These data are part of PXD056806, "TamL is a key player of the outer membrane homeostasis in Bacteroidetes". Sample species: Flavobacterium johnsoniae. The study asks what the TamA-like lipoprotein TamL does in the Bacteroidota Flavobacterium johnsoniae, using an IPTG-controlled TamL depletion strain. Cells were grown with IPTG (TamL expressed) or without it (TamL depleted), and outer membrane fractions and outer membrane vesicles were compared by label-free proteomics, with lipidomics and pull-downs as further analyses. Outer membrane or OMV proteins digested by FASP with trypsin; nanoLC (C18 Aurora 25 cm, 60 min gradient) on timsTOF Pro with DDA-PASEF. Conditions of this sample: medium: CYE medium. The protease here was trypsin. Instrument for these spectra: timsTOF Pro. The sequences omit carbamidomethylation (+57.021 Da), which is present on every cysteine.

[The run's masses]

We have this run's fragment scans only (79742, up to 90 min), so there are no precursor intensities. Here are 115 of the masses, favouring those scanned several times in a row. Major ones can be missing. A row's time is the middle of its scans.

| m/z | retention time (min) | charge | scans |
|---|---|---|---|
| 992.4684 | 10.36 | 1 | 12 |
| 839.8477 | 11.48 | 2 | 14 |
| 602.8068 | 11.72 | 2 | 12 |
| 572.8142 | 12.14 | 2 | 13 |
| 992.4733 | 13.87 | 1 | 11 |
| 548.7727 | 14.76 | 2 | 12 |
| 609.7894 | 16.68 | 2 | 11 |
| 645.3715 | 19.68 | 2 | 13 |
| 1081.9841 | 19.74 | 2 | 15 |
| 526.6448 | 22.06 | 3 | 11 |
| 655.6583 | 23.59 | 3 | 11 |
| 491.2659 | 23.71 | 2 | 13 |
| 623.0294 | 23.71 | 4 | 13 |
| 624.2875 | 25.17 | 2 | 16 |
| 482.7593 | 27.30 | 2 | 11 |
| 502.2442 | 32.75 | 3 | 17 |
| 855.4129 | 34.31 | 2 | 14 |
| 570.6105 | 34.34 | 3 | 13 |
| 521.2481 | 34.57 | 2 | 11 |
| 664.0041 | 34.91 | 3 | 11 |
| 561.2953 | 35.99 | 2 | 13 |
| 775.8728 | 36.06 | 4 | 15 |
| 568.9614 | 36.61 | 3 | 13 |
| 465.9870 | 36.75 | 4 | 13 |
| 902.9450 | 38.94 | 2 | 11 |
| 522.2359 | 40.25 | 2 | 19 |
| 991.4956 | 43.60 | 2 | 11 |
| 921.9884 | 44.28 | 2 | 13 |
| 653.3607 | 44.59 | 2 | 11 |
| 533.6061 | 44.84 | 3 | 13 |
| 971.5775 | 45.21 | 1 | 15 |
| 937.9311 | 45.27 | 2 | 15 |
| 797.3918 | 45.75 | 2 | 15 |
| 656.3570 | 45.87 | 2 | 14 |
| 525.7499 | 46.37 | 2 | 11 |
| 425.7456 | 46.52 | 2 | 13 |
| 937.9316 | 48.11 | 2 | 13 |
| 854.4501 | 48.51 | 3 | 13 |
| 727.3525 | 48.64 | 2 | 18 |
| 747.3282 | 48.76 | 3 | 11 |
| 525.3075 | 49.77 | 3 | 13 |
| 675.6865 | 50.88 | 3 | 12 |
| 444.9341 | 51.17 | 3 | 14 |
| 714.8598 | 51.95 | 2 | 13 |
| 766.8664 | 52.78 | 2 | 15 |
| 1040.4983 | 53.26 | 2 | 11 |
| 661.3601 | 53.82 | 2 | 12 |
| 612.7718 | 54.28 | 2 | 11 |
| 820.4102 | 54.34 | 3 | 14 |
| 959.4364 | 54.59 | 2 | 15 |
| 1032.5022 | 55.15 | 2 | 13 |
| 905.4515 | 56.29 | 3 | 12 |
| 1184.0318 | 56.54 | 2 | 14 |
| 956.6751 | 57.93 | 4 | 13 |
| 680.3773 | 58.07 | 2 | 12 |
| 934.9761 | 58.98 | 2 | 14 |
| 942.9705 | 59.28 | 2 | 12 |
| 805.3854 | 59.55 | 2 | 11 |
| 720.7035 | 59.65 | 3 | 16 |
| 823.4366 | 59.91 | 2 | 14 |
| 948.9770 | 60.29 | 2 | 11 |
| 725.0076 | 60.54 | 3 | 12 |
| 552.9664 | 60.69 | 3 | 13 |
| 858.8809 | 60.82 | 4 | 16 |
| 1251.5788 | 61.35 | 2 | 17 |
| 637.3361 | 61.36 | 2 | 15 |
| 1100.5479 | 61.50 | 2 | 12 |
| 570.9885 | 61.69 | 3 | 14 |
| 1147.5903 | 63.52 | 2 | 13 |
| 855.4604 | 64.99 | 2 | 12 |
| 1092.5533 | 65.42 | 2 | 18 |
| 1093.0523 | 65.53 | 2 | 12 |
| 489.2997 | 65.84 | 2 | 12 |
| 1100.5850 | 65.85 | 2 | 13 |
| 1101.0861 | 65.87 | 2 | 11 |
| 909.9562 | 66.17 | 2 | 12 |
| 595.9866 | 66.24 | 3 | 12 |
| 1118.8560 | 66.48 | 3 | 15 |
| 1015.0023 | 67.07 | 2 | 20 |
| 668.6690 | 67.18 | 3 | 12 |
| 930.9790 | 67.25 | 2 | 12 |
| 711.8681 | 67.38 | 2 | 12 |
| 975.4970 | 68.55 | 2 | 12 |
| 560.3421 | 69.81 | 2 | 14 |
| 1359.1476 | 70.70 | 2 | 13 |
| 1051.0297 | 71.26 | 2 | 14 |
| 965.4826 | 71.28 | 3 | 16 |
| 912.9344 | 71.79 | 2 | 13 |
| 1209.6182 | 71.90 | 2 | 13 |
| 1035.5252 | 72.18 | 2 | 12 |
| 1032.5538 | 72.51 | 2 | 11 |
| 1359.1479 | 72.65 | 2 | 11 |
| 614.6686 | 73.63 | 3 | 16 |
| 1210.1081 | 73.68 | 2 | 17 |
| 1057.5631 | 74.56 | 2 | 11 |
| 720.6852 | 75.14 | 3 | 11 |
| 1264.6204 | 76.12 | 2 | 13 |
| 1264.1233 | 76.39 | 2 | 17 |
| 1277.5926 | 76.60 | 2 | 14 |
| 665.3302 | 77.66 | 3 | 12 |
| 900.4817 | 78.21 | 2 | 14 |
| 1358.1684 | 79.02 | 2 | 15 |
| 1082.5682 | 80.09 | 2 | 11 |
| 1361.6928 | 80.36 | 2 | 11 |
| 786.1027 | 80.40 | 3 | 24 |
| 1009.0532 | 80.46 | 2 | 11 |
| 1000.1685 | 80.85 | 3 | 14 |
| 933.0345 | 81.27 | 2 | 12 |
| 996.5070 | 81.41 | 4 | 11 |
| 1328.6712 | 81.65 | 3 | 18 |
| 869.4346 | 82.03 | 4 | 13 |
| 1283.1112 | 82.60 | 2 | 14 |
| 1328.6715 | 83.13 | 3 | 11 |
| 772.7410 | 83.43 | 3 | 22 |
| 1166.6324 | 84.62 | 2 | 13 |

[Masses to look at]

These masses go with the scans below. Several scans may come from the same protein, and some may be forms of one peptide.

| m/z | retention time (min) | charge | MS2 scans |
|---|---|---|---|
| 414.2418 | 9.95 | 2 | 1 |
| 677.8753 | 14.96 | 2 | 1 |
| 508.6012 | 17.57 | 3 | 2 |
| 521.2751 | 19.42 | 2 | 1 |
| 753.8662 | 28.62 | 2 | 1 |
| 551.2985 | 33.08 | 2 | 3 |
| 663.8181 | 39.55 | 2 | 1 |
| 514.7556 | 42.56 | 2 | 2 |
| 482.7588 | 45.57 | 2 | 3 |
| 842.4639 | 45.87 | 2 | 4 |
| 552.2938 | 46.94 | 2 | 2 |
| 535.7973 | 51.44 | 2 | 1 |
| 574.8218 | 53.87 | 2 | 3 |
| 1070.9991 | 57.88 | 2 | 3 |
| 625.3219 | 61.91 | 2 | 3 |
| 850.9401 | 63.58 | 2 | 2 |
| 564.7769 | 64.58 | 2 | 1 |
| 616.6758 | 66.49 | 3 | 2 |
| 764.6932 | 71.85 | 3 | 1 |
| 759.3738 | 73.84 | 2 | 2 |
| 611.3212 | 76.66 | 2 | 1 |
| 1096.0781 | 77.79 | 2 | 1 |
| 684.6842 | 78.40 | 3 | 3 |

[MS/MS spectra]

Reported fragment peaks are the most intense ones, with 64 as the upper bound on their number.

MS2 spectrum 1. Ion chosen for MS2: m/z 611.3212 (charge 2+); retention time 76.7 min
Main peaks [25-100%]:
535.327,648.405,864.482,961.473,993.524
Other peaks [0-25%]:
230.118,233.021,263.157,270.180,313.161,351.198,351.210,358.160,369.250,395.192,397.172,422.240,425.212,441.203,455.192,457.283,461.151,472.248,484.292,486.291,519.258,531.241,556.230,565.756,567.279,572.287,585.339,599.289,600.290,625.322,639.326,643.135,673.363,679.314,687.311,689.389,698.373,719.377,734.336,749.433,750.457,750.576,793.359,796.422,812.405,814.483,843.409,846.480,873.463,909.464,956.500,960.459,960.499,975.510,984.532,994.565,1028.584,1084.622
Best candidate: DIEDTILAFGK
Confidence: very high, 99%
Source protein: 2,4-dienoyl-CoA reductase (SAMN05444388_104200, A0A1M5MJV0)
Ion assignments:
| m/z | ion |
|---|---|
| 351.20 | y3+ |
| 358.16 | b3+ |
| 422.24 | y4+ |
| 535.33 | y5+ |
| 556.23 | b5-H2O+ |
| 648.41 | y6+ |
| 687.31 | b6+ |
| 846.48 | y8-H2O+ |
| 864.48 | y8+ |
| 975.51 | y9-H2O+ |
| 993.52 | y9+ |

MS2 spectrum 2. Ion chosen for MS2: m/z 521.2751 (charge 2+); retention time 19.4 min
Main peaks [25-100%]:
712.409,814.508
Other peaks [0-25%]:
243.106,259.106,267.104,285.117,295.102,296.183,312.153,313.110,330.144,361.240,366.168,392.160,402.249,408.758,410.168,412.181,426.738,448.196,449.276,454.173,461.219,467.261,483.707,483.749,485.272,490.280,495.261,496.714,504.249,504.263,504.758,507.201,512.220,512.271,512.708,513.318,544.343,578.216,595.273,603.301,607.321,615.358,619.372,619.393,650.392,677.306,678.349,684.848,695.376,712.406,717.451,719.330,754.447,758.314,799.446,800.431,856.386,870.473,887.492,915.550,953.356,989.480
Best candidate: GNASPGGVLNR
Confidence: very high, 99%
Source protein: TonB-dependent siderophore receptor (Fjoh_4039, A5FCM0)
Ion assignments:
| m/z | ion |
|---|---|
| 243.11 | b3+ |
| 313.11 | b4-NH3+ |
| 330.14 | b4+ |
| 402.25 | y3+ |
| 410.17 | b5-NH3+ |
| 426.74 | y9-H2O++ |
| 512.27 | p-H2O++ |
| 615.36 | y6+ |
| 695.38 | y7-NH3+ |
| 712.41 | y7+ |
| 799.45 | y8+ |
| 870.47 | y9+ |

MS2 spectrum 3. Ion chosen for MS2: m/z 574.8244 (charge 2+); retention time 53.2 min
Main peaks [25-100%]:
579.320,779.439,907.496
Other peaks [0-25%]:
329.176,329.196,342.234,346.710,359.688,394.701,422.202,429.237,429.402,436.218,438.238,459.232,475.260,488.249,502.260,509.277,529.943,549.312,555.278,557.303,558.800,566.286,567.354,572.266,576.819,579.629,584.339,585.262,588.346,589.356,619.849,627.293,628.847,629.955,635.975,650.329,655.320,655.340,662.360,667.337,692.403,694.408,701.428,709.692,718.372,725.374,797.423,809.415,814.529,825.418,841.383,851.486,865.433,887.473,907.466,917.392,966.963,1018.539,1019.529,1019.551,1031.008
Best candidate: LQGASISFVAR
Confidence: high, 90%
Source protein: TonB-linked outer membrane protein, SusC/RagA family (SAMN05444388_109154, A0A1M5S7W4)
Ion assignments:
| m/z | ion |
|---|---|
| 346.71 | y6++ |
| 475.26 | y4-NH3+ |
| 509.28 | y10-H2O++ |
| 579.32 | y5+ |
| 692.40 | y6+ |
| 779.44 | y7+ |
| 907.50 | y9+ |
| 1018.54 | y10-NH3+ |
| 1019.55 | y10-NH3+ iso1 |

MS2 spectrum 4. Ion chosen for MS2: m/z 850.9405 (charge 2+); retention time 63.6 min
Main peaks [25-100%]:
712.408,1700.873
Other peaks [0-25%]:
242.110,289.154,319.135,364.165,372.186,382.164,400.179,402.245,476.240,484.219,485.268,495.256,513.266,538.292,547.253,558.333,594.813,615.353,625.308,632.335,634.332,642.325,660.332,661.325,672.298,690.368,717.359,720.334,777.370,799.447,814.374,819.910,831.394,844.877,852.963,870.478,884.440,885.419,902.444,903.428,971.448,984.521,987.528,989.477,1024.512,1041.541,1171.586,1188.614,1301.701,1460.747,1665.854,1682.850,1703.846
Compared with scan 2, this peptide measures about 659.33 Da heavier. The peaks in common include scan 2's y3+, y6+, y7+, y8+ and y9+. Moved by the same mass: that scan's b3+ to 902.44 (b10+ here), b4+ to 989.48 (b11+ here).
Best candidate: GPSSALFGNASPGGVLNR
Confidence: very high, 99%
Source protein: TonB-dependent siderophore receptor (Fjoh_4039, A5FCM0)
Ion assignments:
| m/z | ion |
|---|---|
| 242.11 | b3+ |
| 372.19 | a5+ |
| 400.18 | b5+ |
| 402.25 | y3+ |
| 485.27 | a6+ |
| 495.26 | b6-H2O+ |
| 513.27 | b6+ |
| 558.33 | y5+ |
| 594.81 | y12++ |
| 615.35 | y6+ |
| 632.34 | a7+ |
| 642.33 | b7-H2O+ |
| 660.33 | b7+ |
| 712.41 | y7+ |
| 717.36 | b8+ |
| 799.45 | y8+ |
| 814.37 | b9-NH3+ |
| 831.39 | b9+ |
| 870.48 | y9+ |
| 884.44 | b10-H2O+ |
| 885.42 | b10-NH3+ |
| 902.44 | b10+ |
| 971.45 | b11-H2O+ |
| 984.52 | y10+ |
| 989.48 | b11+ |
| 1024.51 | y11-NH3+ |
| 1041.54 | y11+ |
| 1171.59 | y12-NH3+ |
| 1188.61 | y12+ |
| 1301.70 | y13+ |
| 1700.87 | p+ |

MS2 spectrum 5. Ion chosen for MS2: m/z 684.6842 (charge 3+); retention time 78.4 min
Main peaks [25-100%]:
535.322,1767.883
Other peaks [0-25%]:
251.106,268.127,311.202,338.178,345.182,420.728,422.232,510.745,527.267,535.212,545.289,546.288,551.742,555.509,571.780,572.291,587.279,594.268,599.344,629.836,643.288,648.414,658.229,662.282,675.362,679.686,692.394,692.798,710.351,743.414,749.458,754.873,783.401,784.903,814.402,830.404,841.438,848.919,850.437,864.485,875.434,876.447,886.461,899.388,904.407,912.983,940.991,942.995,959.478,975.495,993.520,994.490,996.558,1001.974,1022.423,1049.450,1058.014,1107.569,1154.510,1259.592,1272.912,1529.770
Relative to scan 1, this peptide measures about 830.40 Da heavier. Recurring here: scan 1's y4+, y5+, y6+, y8+ and y9+.
Best candidate: NGIAMSEKDIEDTILAFGK
Confidence: very high, 99%
Source protein: 2,4-dienoyl-CoA reductase (SAMN05444388_104200, A0A1M5MJV0)
Ion assignments:
| m/z | ion |
|---|---|
| 268.13 | b3-NH3+ |
| 338.18 | b4-H2O+ |
| 422.23 | y4+ |
| 535.32 | y5+ |
| 545.29 | y10-NH3++ |
| 643.29 | b12-H2O++ |
| 648.41 | y6+ |
| 675.36 | y12++ |
| 749.46 | y7+ |
| 783.40 | y14++ |
| 848.92 | y15++ |
| 864.49 | y8+ |
| 875.43 | y16-H2O++ |
| 940.99 | y17++ |
| 975.50 | y9-H2O+ |
| 993.52 | y9+ |
| 1767.88 | y16+ |

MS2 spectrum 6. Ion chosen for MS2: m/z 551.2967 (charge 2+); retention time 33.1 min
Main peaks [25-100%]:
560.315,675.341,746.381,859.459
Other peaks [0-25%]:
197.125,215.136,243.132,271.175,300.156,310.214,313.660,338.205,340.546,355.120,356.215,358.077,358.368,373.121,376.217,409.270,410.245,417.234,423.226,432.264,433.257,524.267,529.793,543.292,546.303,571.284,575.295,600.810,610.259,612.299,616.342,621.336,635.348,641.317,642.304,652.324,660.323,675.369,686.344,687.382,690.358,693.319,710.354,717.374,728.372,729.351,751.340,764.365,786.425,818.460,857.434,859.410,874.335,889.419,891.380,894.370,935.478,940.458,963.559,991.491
Best candidate: ELIADQGSIR
Confidence: very high, 99%
Source protein: TonB-dependent siderophore receptor (Fjoh_4039, A5FCM0)
Ion assignments:
| m/z | ion |
|---|---|
| 215.14 | a2+ |
| 243.13 | b2+ |
| 271.18 | y2-NH3+ |
| 300.16 | int IAD |
| 338.21 | b3-H2O+ |
| 356.22 | b3+ |
| 432.26 | y4+ |
| 524.27 | b5-H2O+ |
| 543.29 | y5-NH3+ |
| 560.32 | y5+ |
| 652.32 | b6-H2O+ |
| 675.34 | y6+ |
| 728.37 | y7-H2O+ |
| 729.35 | y7-NH3+ |
| 746.38 | y7+ |
| 859.46 | y8+ |

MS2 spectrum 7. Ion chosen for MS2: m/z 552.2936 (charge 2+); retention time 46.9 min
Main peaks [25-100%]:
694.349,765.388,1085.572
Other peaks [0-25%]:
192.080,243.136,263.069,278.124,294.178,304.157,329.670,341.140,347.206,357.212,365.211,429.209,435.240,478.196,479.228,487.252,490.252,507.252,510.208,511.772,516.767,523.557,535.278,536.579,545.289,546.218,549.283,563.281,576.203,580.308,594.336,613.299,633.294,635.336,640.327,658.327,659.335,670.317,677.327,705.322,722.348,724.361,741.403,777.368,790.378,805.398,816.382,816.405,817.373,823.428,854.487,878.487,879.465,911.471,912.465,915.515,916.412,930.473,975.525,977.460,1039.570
Best candidate: QPLANYLER
Confidence: very high, 99%
Source protein: TonB-dependent siderophore receptor (Fjoh_4039, A5FCM0)
Ion assignments:
| m/z | ion |
|---|---|
| 507.25 | b5-NH3+ |
| 563.28 | y4-NH3+ |
| 580.31 | y4+ |
| 670.32 | b6-NH3+ |
| 677.33 | y5-NH3+ |
| 694.35 | y5+ |
| 765.39 | y6+ |
| 975.53 | y8+ |

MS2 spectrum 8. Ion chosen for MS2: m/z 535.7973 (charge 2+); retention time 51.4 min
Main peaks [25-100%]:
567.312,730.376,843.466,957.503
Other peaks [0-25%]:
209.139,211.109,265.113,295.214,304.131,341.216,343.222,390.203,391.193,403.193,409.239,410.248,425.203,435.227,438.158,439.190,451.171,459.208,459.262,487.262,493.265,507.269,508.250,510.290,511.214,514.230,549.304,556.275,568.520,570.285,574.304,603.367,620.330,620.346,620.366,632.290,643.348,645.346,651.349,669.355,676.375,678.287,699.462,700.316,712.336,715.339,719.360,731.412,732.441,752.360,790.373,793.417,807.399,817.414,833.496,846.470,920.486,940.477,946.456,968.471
Best candidate: INLYGTYVK
Confidence: very high, 99%
Source protein: TonB-dependent siderophore receptor (Fjoh_4039, A5FCM0)
Ion assignments:
| m/z | ion |
|---|---|
| 211.11 | b2-NH3+ |
| 341.22 | b3+ |
| 409.24 | y3+ |
| 493.27 | y4-NH3+ |
| 510.29 | y4+ |
| 549.30 | y5-H2O+ |
| 567.31 | y5+ |
| 730.38 | y6+ |
| 807.40 | b7-H2O+ |
| 843.47 | y7+ |
| 940.48 | y8-NH3+ |
| 957.50 | y8+ |

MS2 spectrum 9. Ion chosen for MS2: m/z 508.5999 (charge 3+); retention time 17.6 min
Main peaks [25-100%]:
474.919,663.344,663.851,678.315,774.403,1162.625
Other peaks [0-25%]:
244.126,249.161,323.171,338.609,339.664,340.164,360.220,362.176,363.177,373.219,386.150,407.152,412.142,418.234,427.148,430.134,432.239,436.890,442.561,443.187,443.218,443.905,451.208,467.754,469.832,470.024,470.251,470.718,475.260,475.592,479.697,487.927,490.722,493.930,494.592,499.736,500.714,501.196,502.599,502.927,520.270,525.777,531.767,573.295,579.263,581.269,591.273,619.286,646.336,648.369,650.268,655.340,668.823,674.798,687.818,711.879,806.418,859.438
Best candidate: TPYLDKKPNYER
Confidence: very high, 99%
Source protein: DUF2723 domain-containing protein (SAMN05444388_101302, A0A1M6RAS5)
Ion assignments:
| m/z | ion |
|---|---|
| 339.66 | y5++ |
| 362.18 | b3+ |
| 467.75 | y7++ |
| 474.92 | y11+++ |
| 475.26 | b4+ |
| 502.60 | p-H2O+++ |
| 502.93 | p-NH3+++ |
| 573.30 | y9-NH3++ |
| 581.27 | y4+ |
| 663.34 | y10++ |
| 663.85 | y10++ iso1 |
| 678.32 | y5+ |
| 711.88 | y11++ |
| 806.42 | y6+ |
| 1162.63 | y9+ |

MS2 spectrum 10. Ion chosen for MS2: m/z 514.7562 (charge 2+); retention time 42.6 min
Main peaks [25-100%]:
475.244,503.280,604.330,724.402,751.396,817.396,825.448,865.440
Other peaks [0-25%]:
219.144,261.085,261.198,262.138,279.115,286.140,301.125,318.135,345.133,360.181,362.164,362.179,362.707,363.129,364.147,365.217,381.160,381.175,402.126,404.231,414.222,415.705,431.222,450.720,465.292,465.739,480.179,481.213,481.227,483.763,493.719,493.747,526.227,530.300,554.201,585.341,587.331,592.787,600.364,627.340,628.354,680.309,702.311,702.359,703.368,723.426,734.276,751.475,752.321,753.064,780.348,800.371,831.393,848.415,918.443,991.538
Best candidate: YNFTDGALK
Confidence: very high, 99%
Source protein: TonB-dependent siderophore receptor (Fjoh_4039, A5FCM0)
Ion assignments:
| m/z | ion |
|---|---|
| 261.09 | b2-NH3+ |
| 364.15 | int FTD |
| 503.28 | y5+ |
| 526.23 | b4+ |
| 604.33 | y6+ |
| 751.40 | y7+ |
| 848.42 | y8-NH3+ |
| 865.44 | y8+ |

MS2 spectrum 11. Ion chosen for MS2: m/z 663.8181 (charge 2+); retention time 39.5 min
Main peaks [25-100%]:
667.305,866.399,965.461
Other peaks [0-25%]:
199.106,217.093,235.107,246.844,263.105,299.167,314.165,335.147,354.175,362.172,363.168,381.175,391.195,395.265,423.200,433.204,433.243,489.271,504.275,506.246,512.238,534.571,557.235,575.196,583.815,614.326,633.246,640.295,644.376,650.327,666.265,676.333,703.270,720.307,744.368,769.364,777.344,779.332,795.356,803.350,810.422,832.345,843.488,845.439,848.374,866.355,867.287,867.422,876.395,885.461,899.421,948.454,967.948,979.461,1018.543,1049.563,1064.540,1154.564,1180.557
Best candidate: FDVVAQYNNEK
Confidence: very high, 99%
Source protein: TonB-linked outer membrane protein, SusC/RagA family (SAMN05444388_109154, A0A1M5S7W4)
Ion assignments:
| m/z | ion |
|---|---|
| 235.11 | a2+ |
| 263.11 | b2+ |
| 362.17 | b3+ |
| 363.17 | int AQY |
| 667.31 | y5+ |
| 777.34 | y6-H2O+ |
| 795.36 | y6+ |
| 866.40 | y7+ |
| 948.45 | y8-NH3+ |
| 965.46 | y8+ |
| 1064.54 | y9+ |

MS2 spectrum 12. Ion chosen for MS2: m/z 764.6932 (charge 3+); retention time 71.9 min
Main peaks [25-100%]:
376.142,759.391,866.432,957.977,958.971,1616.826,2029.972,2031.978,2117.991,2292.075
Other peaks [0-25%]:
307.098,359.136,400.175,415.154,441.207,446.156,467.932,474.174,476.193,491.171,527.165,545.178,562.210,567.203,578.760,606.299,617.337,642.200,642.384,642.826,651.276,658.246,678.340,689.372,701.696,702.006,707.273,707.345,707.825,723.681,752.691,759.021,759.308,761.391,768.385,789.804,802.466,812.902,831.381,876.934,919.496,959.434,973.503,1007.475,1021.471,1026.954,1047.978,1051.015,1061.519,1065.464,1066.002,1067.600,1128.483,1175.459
Best candidate: SSSNDANVPHFYGDLALNGWK
Confidence: high, 90%
Source protein: 2,4-dienoyl-CoA reductase (SAMN05444388_104200, A0A1M5MJV0)
Ion assignments:
| m/z | ion |
|---|---|
| 376.14 | b4+ |
| 415.15 | int NDAN |
| 491.17 | b5+ |
| 545.18 | b6-NH3+ |
| 562.21 | b6+ |
| 578.76 | b11++ |
| 617.34 | y5+ |
| 651.28 | b12-H2O++ |
| 658.25 | b7-H2O+ |
| 759.02 | p-NH3+++ |
| 759.39 | y13++ |
| 958.97 | y17++ |
| 973.50 | y9+ |
| 1007.48 | y18-NH3++ |
| 1616.83 | y14+ |
| 2117.99 | y19+ |
| 2292.08 | p+ |

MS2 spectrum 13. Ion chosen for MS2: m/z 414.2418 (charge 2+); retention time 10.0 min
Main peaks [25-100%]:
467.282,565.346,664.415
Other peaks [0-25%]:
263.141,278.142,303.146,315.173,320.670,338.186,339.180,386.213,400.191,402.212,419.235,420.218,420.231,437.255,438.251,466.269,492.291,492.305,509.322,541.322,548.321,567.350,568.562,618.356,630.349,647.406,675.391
Best candidate: none found

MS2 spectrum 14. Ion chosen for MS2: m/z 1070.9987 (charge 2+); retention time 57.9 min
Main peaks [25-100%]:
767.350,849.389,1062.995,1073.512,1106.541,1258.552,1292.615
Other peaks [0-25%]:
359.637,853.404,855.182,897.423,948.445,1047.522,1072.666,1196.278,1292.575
Best candidate: LSFSNTDNQSVVPNSDFNR
Confidence: low, 60%
Source protein: TonB-linked outer membrane protein, SusC/RagA family (SAMN05444388_109154, A0A1M5S7W4), if the peptide is right
Ion assignments:
| m/z | ion |
|---|---|
| 849.39 | y7+ |
| 897.42 | y16++ |
| 948.45 | y8+ |
| 1047.52 | y9+ |
| 1292.62 | b12+ |

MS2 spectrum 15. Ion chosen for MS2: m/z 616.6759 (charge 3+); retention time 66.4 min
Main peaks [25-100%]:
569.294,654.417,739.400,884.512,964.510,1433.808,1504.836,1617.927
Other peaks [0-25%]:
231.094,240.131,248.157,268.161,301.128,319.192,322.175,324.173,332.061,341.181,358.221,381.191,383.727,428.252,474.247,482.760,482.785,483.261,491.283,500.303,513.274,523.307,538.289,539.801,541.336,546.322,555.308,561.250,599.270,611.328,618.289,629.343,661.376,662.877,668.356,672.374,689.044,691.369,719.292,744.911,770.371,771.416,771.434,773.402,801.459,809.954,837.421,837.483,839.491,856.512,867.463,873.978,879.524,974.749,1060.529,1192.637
Best candidate: TEIALKDLPQAVSYATK
Confidence: very high, 99%
Source protein: TonB-dependent siderophore receptor (Fjoh_4039, A5FCM0)
Ion assignments:
| m/z | ion |
|---|---|
| 231.09 | b2+ |
| 248.16 | y2+ |
| 319.19 | y3+ |
| 428.25 | int ALKD |
| 474.25 | y9-NH3++ |
| 482.76 | y9++ |
| 491.28 | b9++ |
| 555.31 | b10++ |
| 569.29 | y5+ |
| 668.36 | y6+ |
| 739.40 | y7+ |
| 771.42 | b7+ |
| 856.51 | a8+ |
| 867.46 | y8+ |
| 873.98 | y16++ |
| 884.51 | b8+ |
| 964.51 | y9+ |
| 1192.64 | y11+ |
| 1433.81 | y13+ |
| 1504.84 | y14+ |
| 1617.93 | y15+ |

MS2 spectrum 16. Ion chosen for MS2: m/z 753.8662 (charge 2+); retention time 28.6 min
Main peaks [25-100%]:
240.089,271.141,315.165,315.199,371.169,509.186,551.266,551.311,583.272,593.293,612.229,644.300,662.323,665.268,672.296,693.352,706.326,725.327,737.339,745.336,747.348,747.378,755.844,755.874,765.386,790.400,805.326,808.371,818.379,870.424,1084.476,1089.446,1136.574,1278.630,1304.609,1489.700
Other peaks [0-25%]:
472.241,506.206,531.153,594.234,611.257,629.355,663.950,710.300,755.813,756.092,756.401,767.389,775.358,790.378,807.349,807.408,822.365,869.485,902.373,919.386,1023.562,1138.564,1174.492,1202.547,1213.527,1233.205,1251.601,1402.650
Best candidate: NAANNGSIATYDPAK
Confidence: high, 90%
Source protein: TonB-dependent siderophore receptor (Fjoh_4039, A5FCM0)
Ion assignments:
| m/z | ion |
|---|---|
| 315.20 | y3+ |
| 371.17 | b4+ |
| 593.29 | y5+ |
| 611.26 | b7-H2O+ |
| 612.23 | b7-NH3+ |
| 725.33 | b8-NH3+ |
| 745.34 | p-NH3++ |
| 747.38 | y7-H2O+ |
| 765.39 | y7+ |
| 1136.57 | y11+ |
| 1174.49 | b12-H2O+ |
| 1304.61 | y13-NH3+ |

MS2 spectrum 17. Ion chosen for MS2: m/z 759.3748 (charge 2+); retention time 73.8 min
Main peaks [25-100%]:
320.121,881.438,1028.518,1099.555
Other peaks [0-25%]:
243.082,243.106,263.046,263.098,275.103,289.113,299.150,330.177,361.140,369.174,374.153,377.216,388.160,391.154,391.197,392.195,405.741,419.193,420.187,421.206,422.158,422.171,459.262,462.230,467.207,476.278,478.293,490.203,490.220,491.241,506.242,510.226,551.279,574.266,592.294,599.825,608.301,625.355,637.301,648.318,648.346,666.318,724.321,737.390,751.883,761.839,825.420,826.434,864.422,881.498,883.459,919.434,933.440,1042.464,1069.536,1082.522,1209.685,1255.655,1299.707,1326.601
Best candidate: DFGVAFGSNFVTTR
Confidence: very high, 99%
Source protein: TonB-dependent siderophore receptor (Fjoh_4039, A5FCM0)
Ion assignments:
| m/z | ion |
|---|---|
| 263.10 | b2+ |
| 320.12 | b3+ |
| 377.22 | y3+ |
| 391.20 | a4+ |
| 419.19 | b4+ |
| 459.26 | y4-NH3+ |
| 476.28 | y4+ |
| 490.22 | b5+ |
| 506.24 | y9-NH3++ |
| 599.83 | y11++ |
| 637.30 | b6+ |
| 737.39 | y6+ |
| 864.42 | y8-NH3+ |
| 881.44 | y8+ |
| 1028.52 | y9+ |
| 1042.46 | b10+ |
| 1082.52 | y10-NH3+ |
| 1099.56 | y10+ |
| 1255.66 | y12+ |
| 1326.60 | b13-NH3+ |

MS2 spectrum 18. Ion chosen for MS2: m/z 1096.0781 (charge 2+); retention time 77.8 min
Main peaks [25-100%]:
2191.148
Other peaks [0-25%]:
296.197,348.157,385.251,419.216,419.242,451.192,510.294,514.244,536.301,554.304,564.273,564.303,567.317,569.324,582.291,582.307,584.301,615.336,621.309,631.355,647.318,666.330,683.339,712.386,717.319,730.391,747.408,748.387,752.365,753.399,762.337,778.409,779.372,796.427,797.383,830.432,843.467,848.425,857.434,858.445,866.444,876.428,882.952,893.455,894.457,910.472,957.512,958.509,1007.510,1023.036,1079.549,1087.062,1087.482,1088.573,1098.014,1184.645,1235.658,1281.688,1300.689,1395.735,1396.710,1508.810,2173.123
Relative to scan 8, this peptide measures about 1120.56 Da heavier. Shared peaks include that scan's y4+, y5+, y6+, y7+ and y8+.
Best candidate: FGLTYTLNPNINLYGTYVK
Confidence: very high, 99%
Source protein: TonB-dependent siderophore receptor (Fjoh_4039, A5FCM0)
Ion assignments:
| m/z | ion |
|---|---|
| 510.29 | y4+ |
| 567.32 | y5+ |
| 582.29 | b5+ |
| 584.30 | y10-NH3++ |
| 683.34 | b6+ |
| 730.39 | y6+ |
| 778.41 | b7-H2O+ |
| 796.43 | b7+ |
| 843.47 | y7+ |
| 893.46 | b8-NH3+ |
| 910.47 | b8+ |
| 957.51 | y8+ |
| 1007.51 | b9+ |
| 1087.06 | p-H2O++ |
| 1184.65 | y10+ |
| 1281.69 | y11+ |
| 1395.74 | y12+ |
| 1508.81 | y13+ |
| 2191.15 | p+ |

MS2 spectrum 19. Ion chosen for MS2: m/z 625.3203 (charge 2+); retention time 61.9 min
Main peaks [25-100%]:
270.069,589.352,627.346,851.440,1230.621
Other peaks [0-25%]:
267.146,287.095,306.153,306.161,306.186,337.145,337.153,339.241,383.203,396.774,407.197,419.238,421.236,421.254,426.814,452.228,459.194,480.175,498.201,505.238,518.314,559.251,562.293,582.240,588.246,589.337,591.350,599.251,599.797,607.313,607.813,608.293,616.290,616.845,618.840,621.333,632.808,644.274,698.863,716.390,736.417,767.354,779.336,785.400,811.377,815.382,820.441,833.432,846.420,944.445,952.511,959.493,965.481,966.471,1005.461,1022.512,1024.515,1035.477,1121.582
Best candidate: QVGNDFAVIMR
Confidence: very high, 99%
Source protein: 2,4-dienoyl-CoA reductase (SAMN05444388_104200, A0A1M5MJV0)
Ion assignments:
| m/z | ion |
|---|---|
| 267.15 | b3-H2O+ |
| 306.16 | y2+ |
| 518.31 | y4+ |
| 589.35 | y5+ |
| 644.27 | b6-NH3+ |
| 736.42 | y6+ |
| 833.43 | y7-H2O+ |
| 851.44 | y7+ |
| 965.48 | y8+ |
| 1022.51 | y9+ |
| 1121.58 | y10+ |

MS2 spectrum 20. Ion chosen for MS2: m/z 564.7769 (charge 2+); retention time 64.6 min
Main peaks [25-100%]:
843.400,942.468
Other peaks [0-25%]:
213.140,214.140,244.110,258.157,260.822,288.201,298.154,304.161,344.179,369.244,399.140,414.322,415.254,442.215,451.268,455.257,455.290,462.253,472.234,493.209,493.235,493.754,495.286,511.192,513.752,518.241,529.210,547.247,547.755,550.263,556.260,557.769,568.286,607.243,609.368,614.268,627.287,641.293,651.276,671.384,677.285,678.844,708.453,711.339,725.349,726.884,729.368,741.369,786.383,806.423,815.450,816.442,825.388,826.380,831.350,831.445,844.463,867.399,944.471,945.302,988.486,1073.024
Best candidate: WVGGYDYIR
Confidence: very high, 99%
Source protein: TonB-dependent siderophore receptor (Fjoh_4039, A5FCM0)
Ion assignments:
| m/z | ion |
|---|---|
| 258.16 | a2+ |
| 288.20 | y2+ |
| 451.27 | y3+ |
| 556.26 | p-NH3++ |
| 711.34 | y5-H2O+ |
| 729.37 | y5+ |
| 786.38 | y6+ |
| 825.39 | y7-H2O+ |
| 826.38 | y7-NH3+ |
| 843.40 | y7+ |
| 942.47 | y8+ |

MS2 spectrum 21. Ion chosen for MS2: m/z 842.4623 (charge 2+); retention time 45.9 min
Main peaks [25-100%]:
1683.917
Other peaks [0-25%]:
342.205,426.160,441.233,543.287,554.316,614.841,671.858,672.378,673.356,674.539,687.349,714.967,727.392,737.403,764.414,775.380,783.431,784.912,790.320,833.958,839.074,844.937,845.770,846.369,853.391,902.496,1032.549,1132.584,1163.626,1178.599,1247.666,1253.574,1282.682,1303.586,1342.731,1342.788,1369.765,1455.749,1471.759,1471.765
Best candidate: VIETHLNNELFNLK
Confidence: low, 60%
Source protein: RteC protein (SAMN05444388_12515, A0A1M5W8J9), if the peptide is right
Ion assignments:
| m/z | ion |
|---|---|
| 342.21 | b3+ |
| 671.86 | y11++ |
| 727.39 | y12-H2O++ |
| 833.96 | p-NH3++ |
| 1163.63 | b10+ |
| 1342.73 | y11+ |
| 1471.76 | y12+ |
| 1683.92 | p+ |

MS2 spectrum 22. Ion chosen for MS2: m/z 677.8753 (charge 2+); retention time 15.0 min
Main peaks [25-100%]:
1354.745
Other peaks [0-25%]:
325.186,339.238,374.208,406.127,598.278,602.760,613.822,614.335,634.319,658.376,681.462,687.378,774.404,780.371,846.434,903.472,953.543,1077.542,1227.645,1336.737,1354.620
Best candidate: KPINQSEAIAAGR
Confidence: high, 90%
Source protein: TonB-linked outer membrane protein, SusC/RagA family (SAMN05444388_109154, A0A1M5S7W4)
Ion assignments:
| m/z | ion |
|---|---|
| 339.24 | b3+ |
| 374.21 | y4+ |
| 613.82 | y12++ |
| 687.38 | y7+ |
| 774.40 | y8+ |
| 780.37 | b7-NH3+ |

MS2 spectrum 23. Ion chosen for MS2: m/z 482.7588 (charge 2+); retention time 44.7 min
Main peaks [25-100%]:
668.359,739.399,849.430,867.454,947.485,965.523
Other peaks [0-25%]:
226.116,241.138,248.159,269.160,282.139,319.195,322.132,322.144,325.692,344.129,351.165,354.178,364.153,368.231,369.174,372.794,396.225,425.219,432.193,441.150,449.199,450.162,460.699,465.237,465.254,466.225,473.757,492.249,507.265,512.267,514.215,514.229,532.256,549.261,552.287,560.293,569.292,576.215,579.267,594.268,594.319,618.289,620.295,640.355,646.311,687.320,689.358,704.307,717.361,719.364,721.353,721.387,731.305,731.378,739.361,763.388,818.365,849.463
Compared with scan 15, the neutral mass is about 883.50 Da lighter. Shared peaks include scan 15's y2+, y3+, y5+, y6+, y7+ and y8+.
Best candidate: PQAVSYATK
Confidence: very high, 99%
Source protein: TonB-dependent siderophore receptor (Fjoh_4039, A5FCM0)
Ion assignments:
| m/z | ion |
|---|---|
| 226.12 | b2+ |
| 248.16 | y2+ |
| 269.16 | a3+ |
| 319.20 | y3+ |
| 396.23 | b4+ |
| 425.22 | y8-H2O++ |
| 465.24 | b5-H2O+ |
| 466.23 | b5-NH3+ |
| 473.76 | p-H2O++ |
| 569.29 | y5+ |
| 646.31 | b6+ |
| 668.36 | y6+ |
| 689.36 | a7+ |
| 717.36 | b7+ |
| 721.39 | y7-H2O+ |
| 739.40 | y7+ |
| 849.46 | y8-H2O+ |
| 867.45 | y8+ |

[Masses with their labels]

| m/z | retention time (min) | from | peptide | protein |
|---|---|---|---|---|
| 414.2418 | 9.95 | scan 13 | unlabelled | - |
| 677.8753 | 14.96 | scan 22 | KPINQSEAIAAGR | TonB-linked outer membrane protein, SusC/RagA family (A0A1M5S7W4) |
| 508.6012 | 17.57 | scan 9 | TPYLDKKPNYER | DUF2723 domain-containing protein (A0A1M6RAS5) |
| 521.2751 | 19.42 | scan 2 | GNASPGGVLNR | TonB-dependent siderophore receptor (A5FCM0) |
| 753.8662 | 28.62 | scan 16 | NAANNGSIATYDPAK | TonB-dependent siderophore receptor (A5FCM0) |
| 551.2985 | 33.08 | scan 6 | ELIADQGSIR | TonB-dependent siderophore receptor (A5FCM0) |
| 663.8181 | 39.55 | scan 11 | FDVVAQYNNEK | TonB-linked outer membrane protein, SusC/RagA family (A0A1M5S7W4) |
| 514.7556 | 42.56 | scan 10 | YNFTDGALK | TonB-dependent siderophore receptor (A5FCM0) |
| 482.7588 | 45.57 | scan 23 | PQAVSYATK | TonB-dependent siderophore receptor (A5FCM0) |
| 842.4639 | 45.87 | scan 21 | VIETHLNNELFNLK (uncertain) | RteC protein (A0A1M5W8J9), if the peptide is right |
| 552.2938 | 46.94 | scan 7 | QPLANYLER | TonB-dependent siderophore receptor (A5FCM0) |
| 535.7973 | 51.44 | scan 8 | INLYGTYVK | TonB-dependent siderophore receptor (A5FCM0) |
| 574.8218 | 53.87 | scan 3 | LQGASISFVAR | TonB-linked outer membrane protein, SusC/RagA family (A0A1M5S7W4) |
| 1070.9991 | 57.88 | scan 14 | LSFSNTDNQSVVPNSDFNR (uncertain) | TonB-linked outer membrane protein, SusC/RagA family (A0A1M5S7W4), if the peptide is right |
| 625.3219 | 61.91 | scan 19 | QVGNDFAVIMR | 2,4-dienoyl-CoA reductase (A0A1M5MJV0) |
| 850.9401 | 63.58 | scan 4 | GPSSALFGNASPGGVLNR | TonB-dependent siderophore receptor (A5FCM0) |
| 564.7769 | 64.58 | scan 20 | WVGGYDYIR | TonB-dependent siderophore receptor (A5FCM0) |
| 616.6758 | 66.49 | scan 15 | TEIALKDLPQAVSYATK | TonB-dependent siderophore receptor (A5FCM0) |
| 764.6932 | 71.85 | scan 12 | SSSNDANVPHFYGDLALNGWK | 2,4-dienoyl-CoA reductase (A0A1M5MJV0) |
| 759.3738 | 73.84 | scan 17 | DFGVAFGSNFVTTR | TonB-dependent siderophore receptor (A5FCM0) |
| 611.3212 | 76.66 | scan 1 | DIEDTILAFGK | 2,4-dienoyl-CoA reductase (A0A1M5MJV0) |
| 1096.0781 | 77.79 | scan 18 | FGLTYTLNPNINLYGTYVK | TonB-dependent siderophore receptor (A5FCM0) |
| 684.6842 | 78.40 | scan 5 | NGIAMSEKDIEDTILAFGK | 2,4-dienoyl-CoA reductase (A0A1M5MJV0) |

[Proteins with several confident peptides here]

- Scans 1, 5, 12 and 19: 4 peptides of 2,4-dienoyl-CoA reductase (SAMN05444388_104200, A0A1M5MJV0). These scans cover residues 66-86, 135-153 and 213-223 of its 368 residues.
- Scans 2, 4, 6, 7, 8, 10, 15, 16, 17, 18, 20 and 23: 12 peptides of TonB-dependent siderophore receptor (Fjoh_4039, A5FCM0). These scans cover residues 128-154, 202-210, 216-233, 465-479, 577-595, 725-747 and 789-797 of its 814 residues.
- Scans 3, 11 and 22: 3 peptides of TonB-linked outer membrane protein, SusC/RagA family (SAMN05444388_109154, A0A1M5S7W4). These scans cover residues 306-318, 409-419 and 996-1006 of its 1051 residues. Scan 14 may belong here too.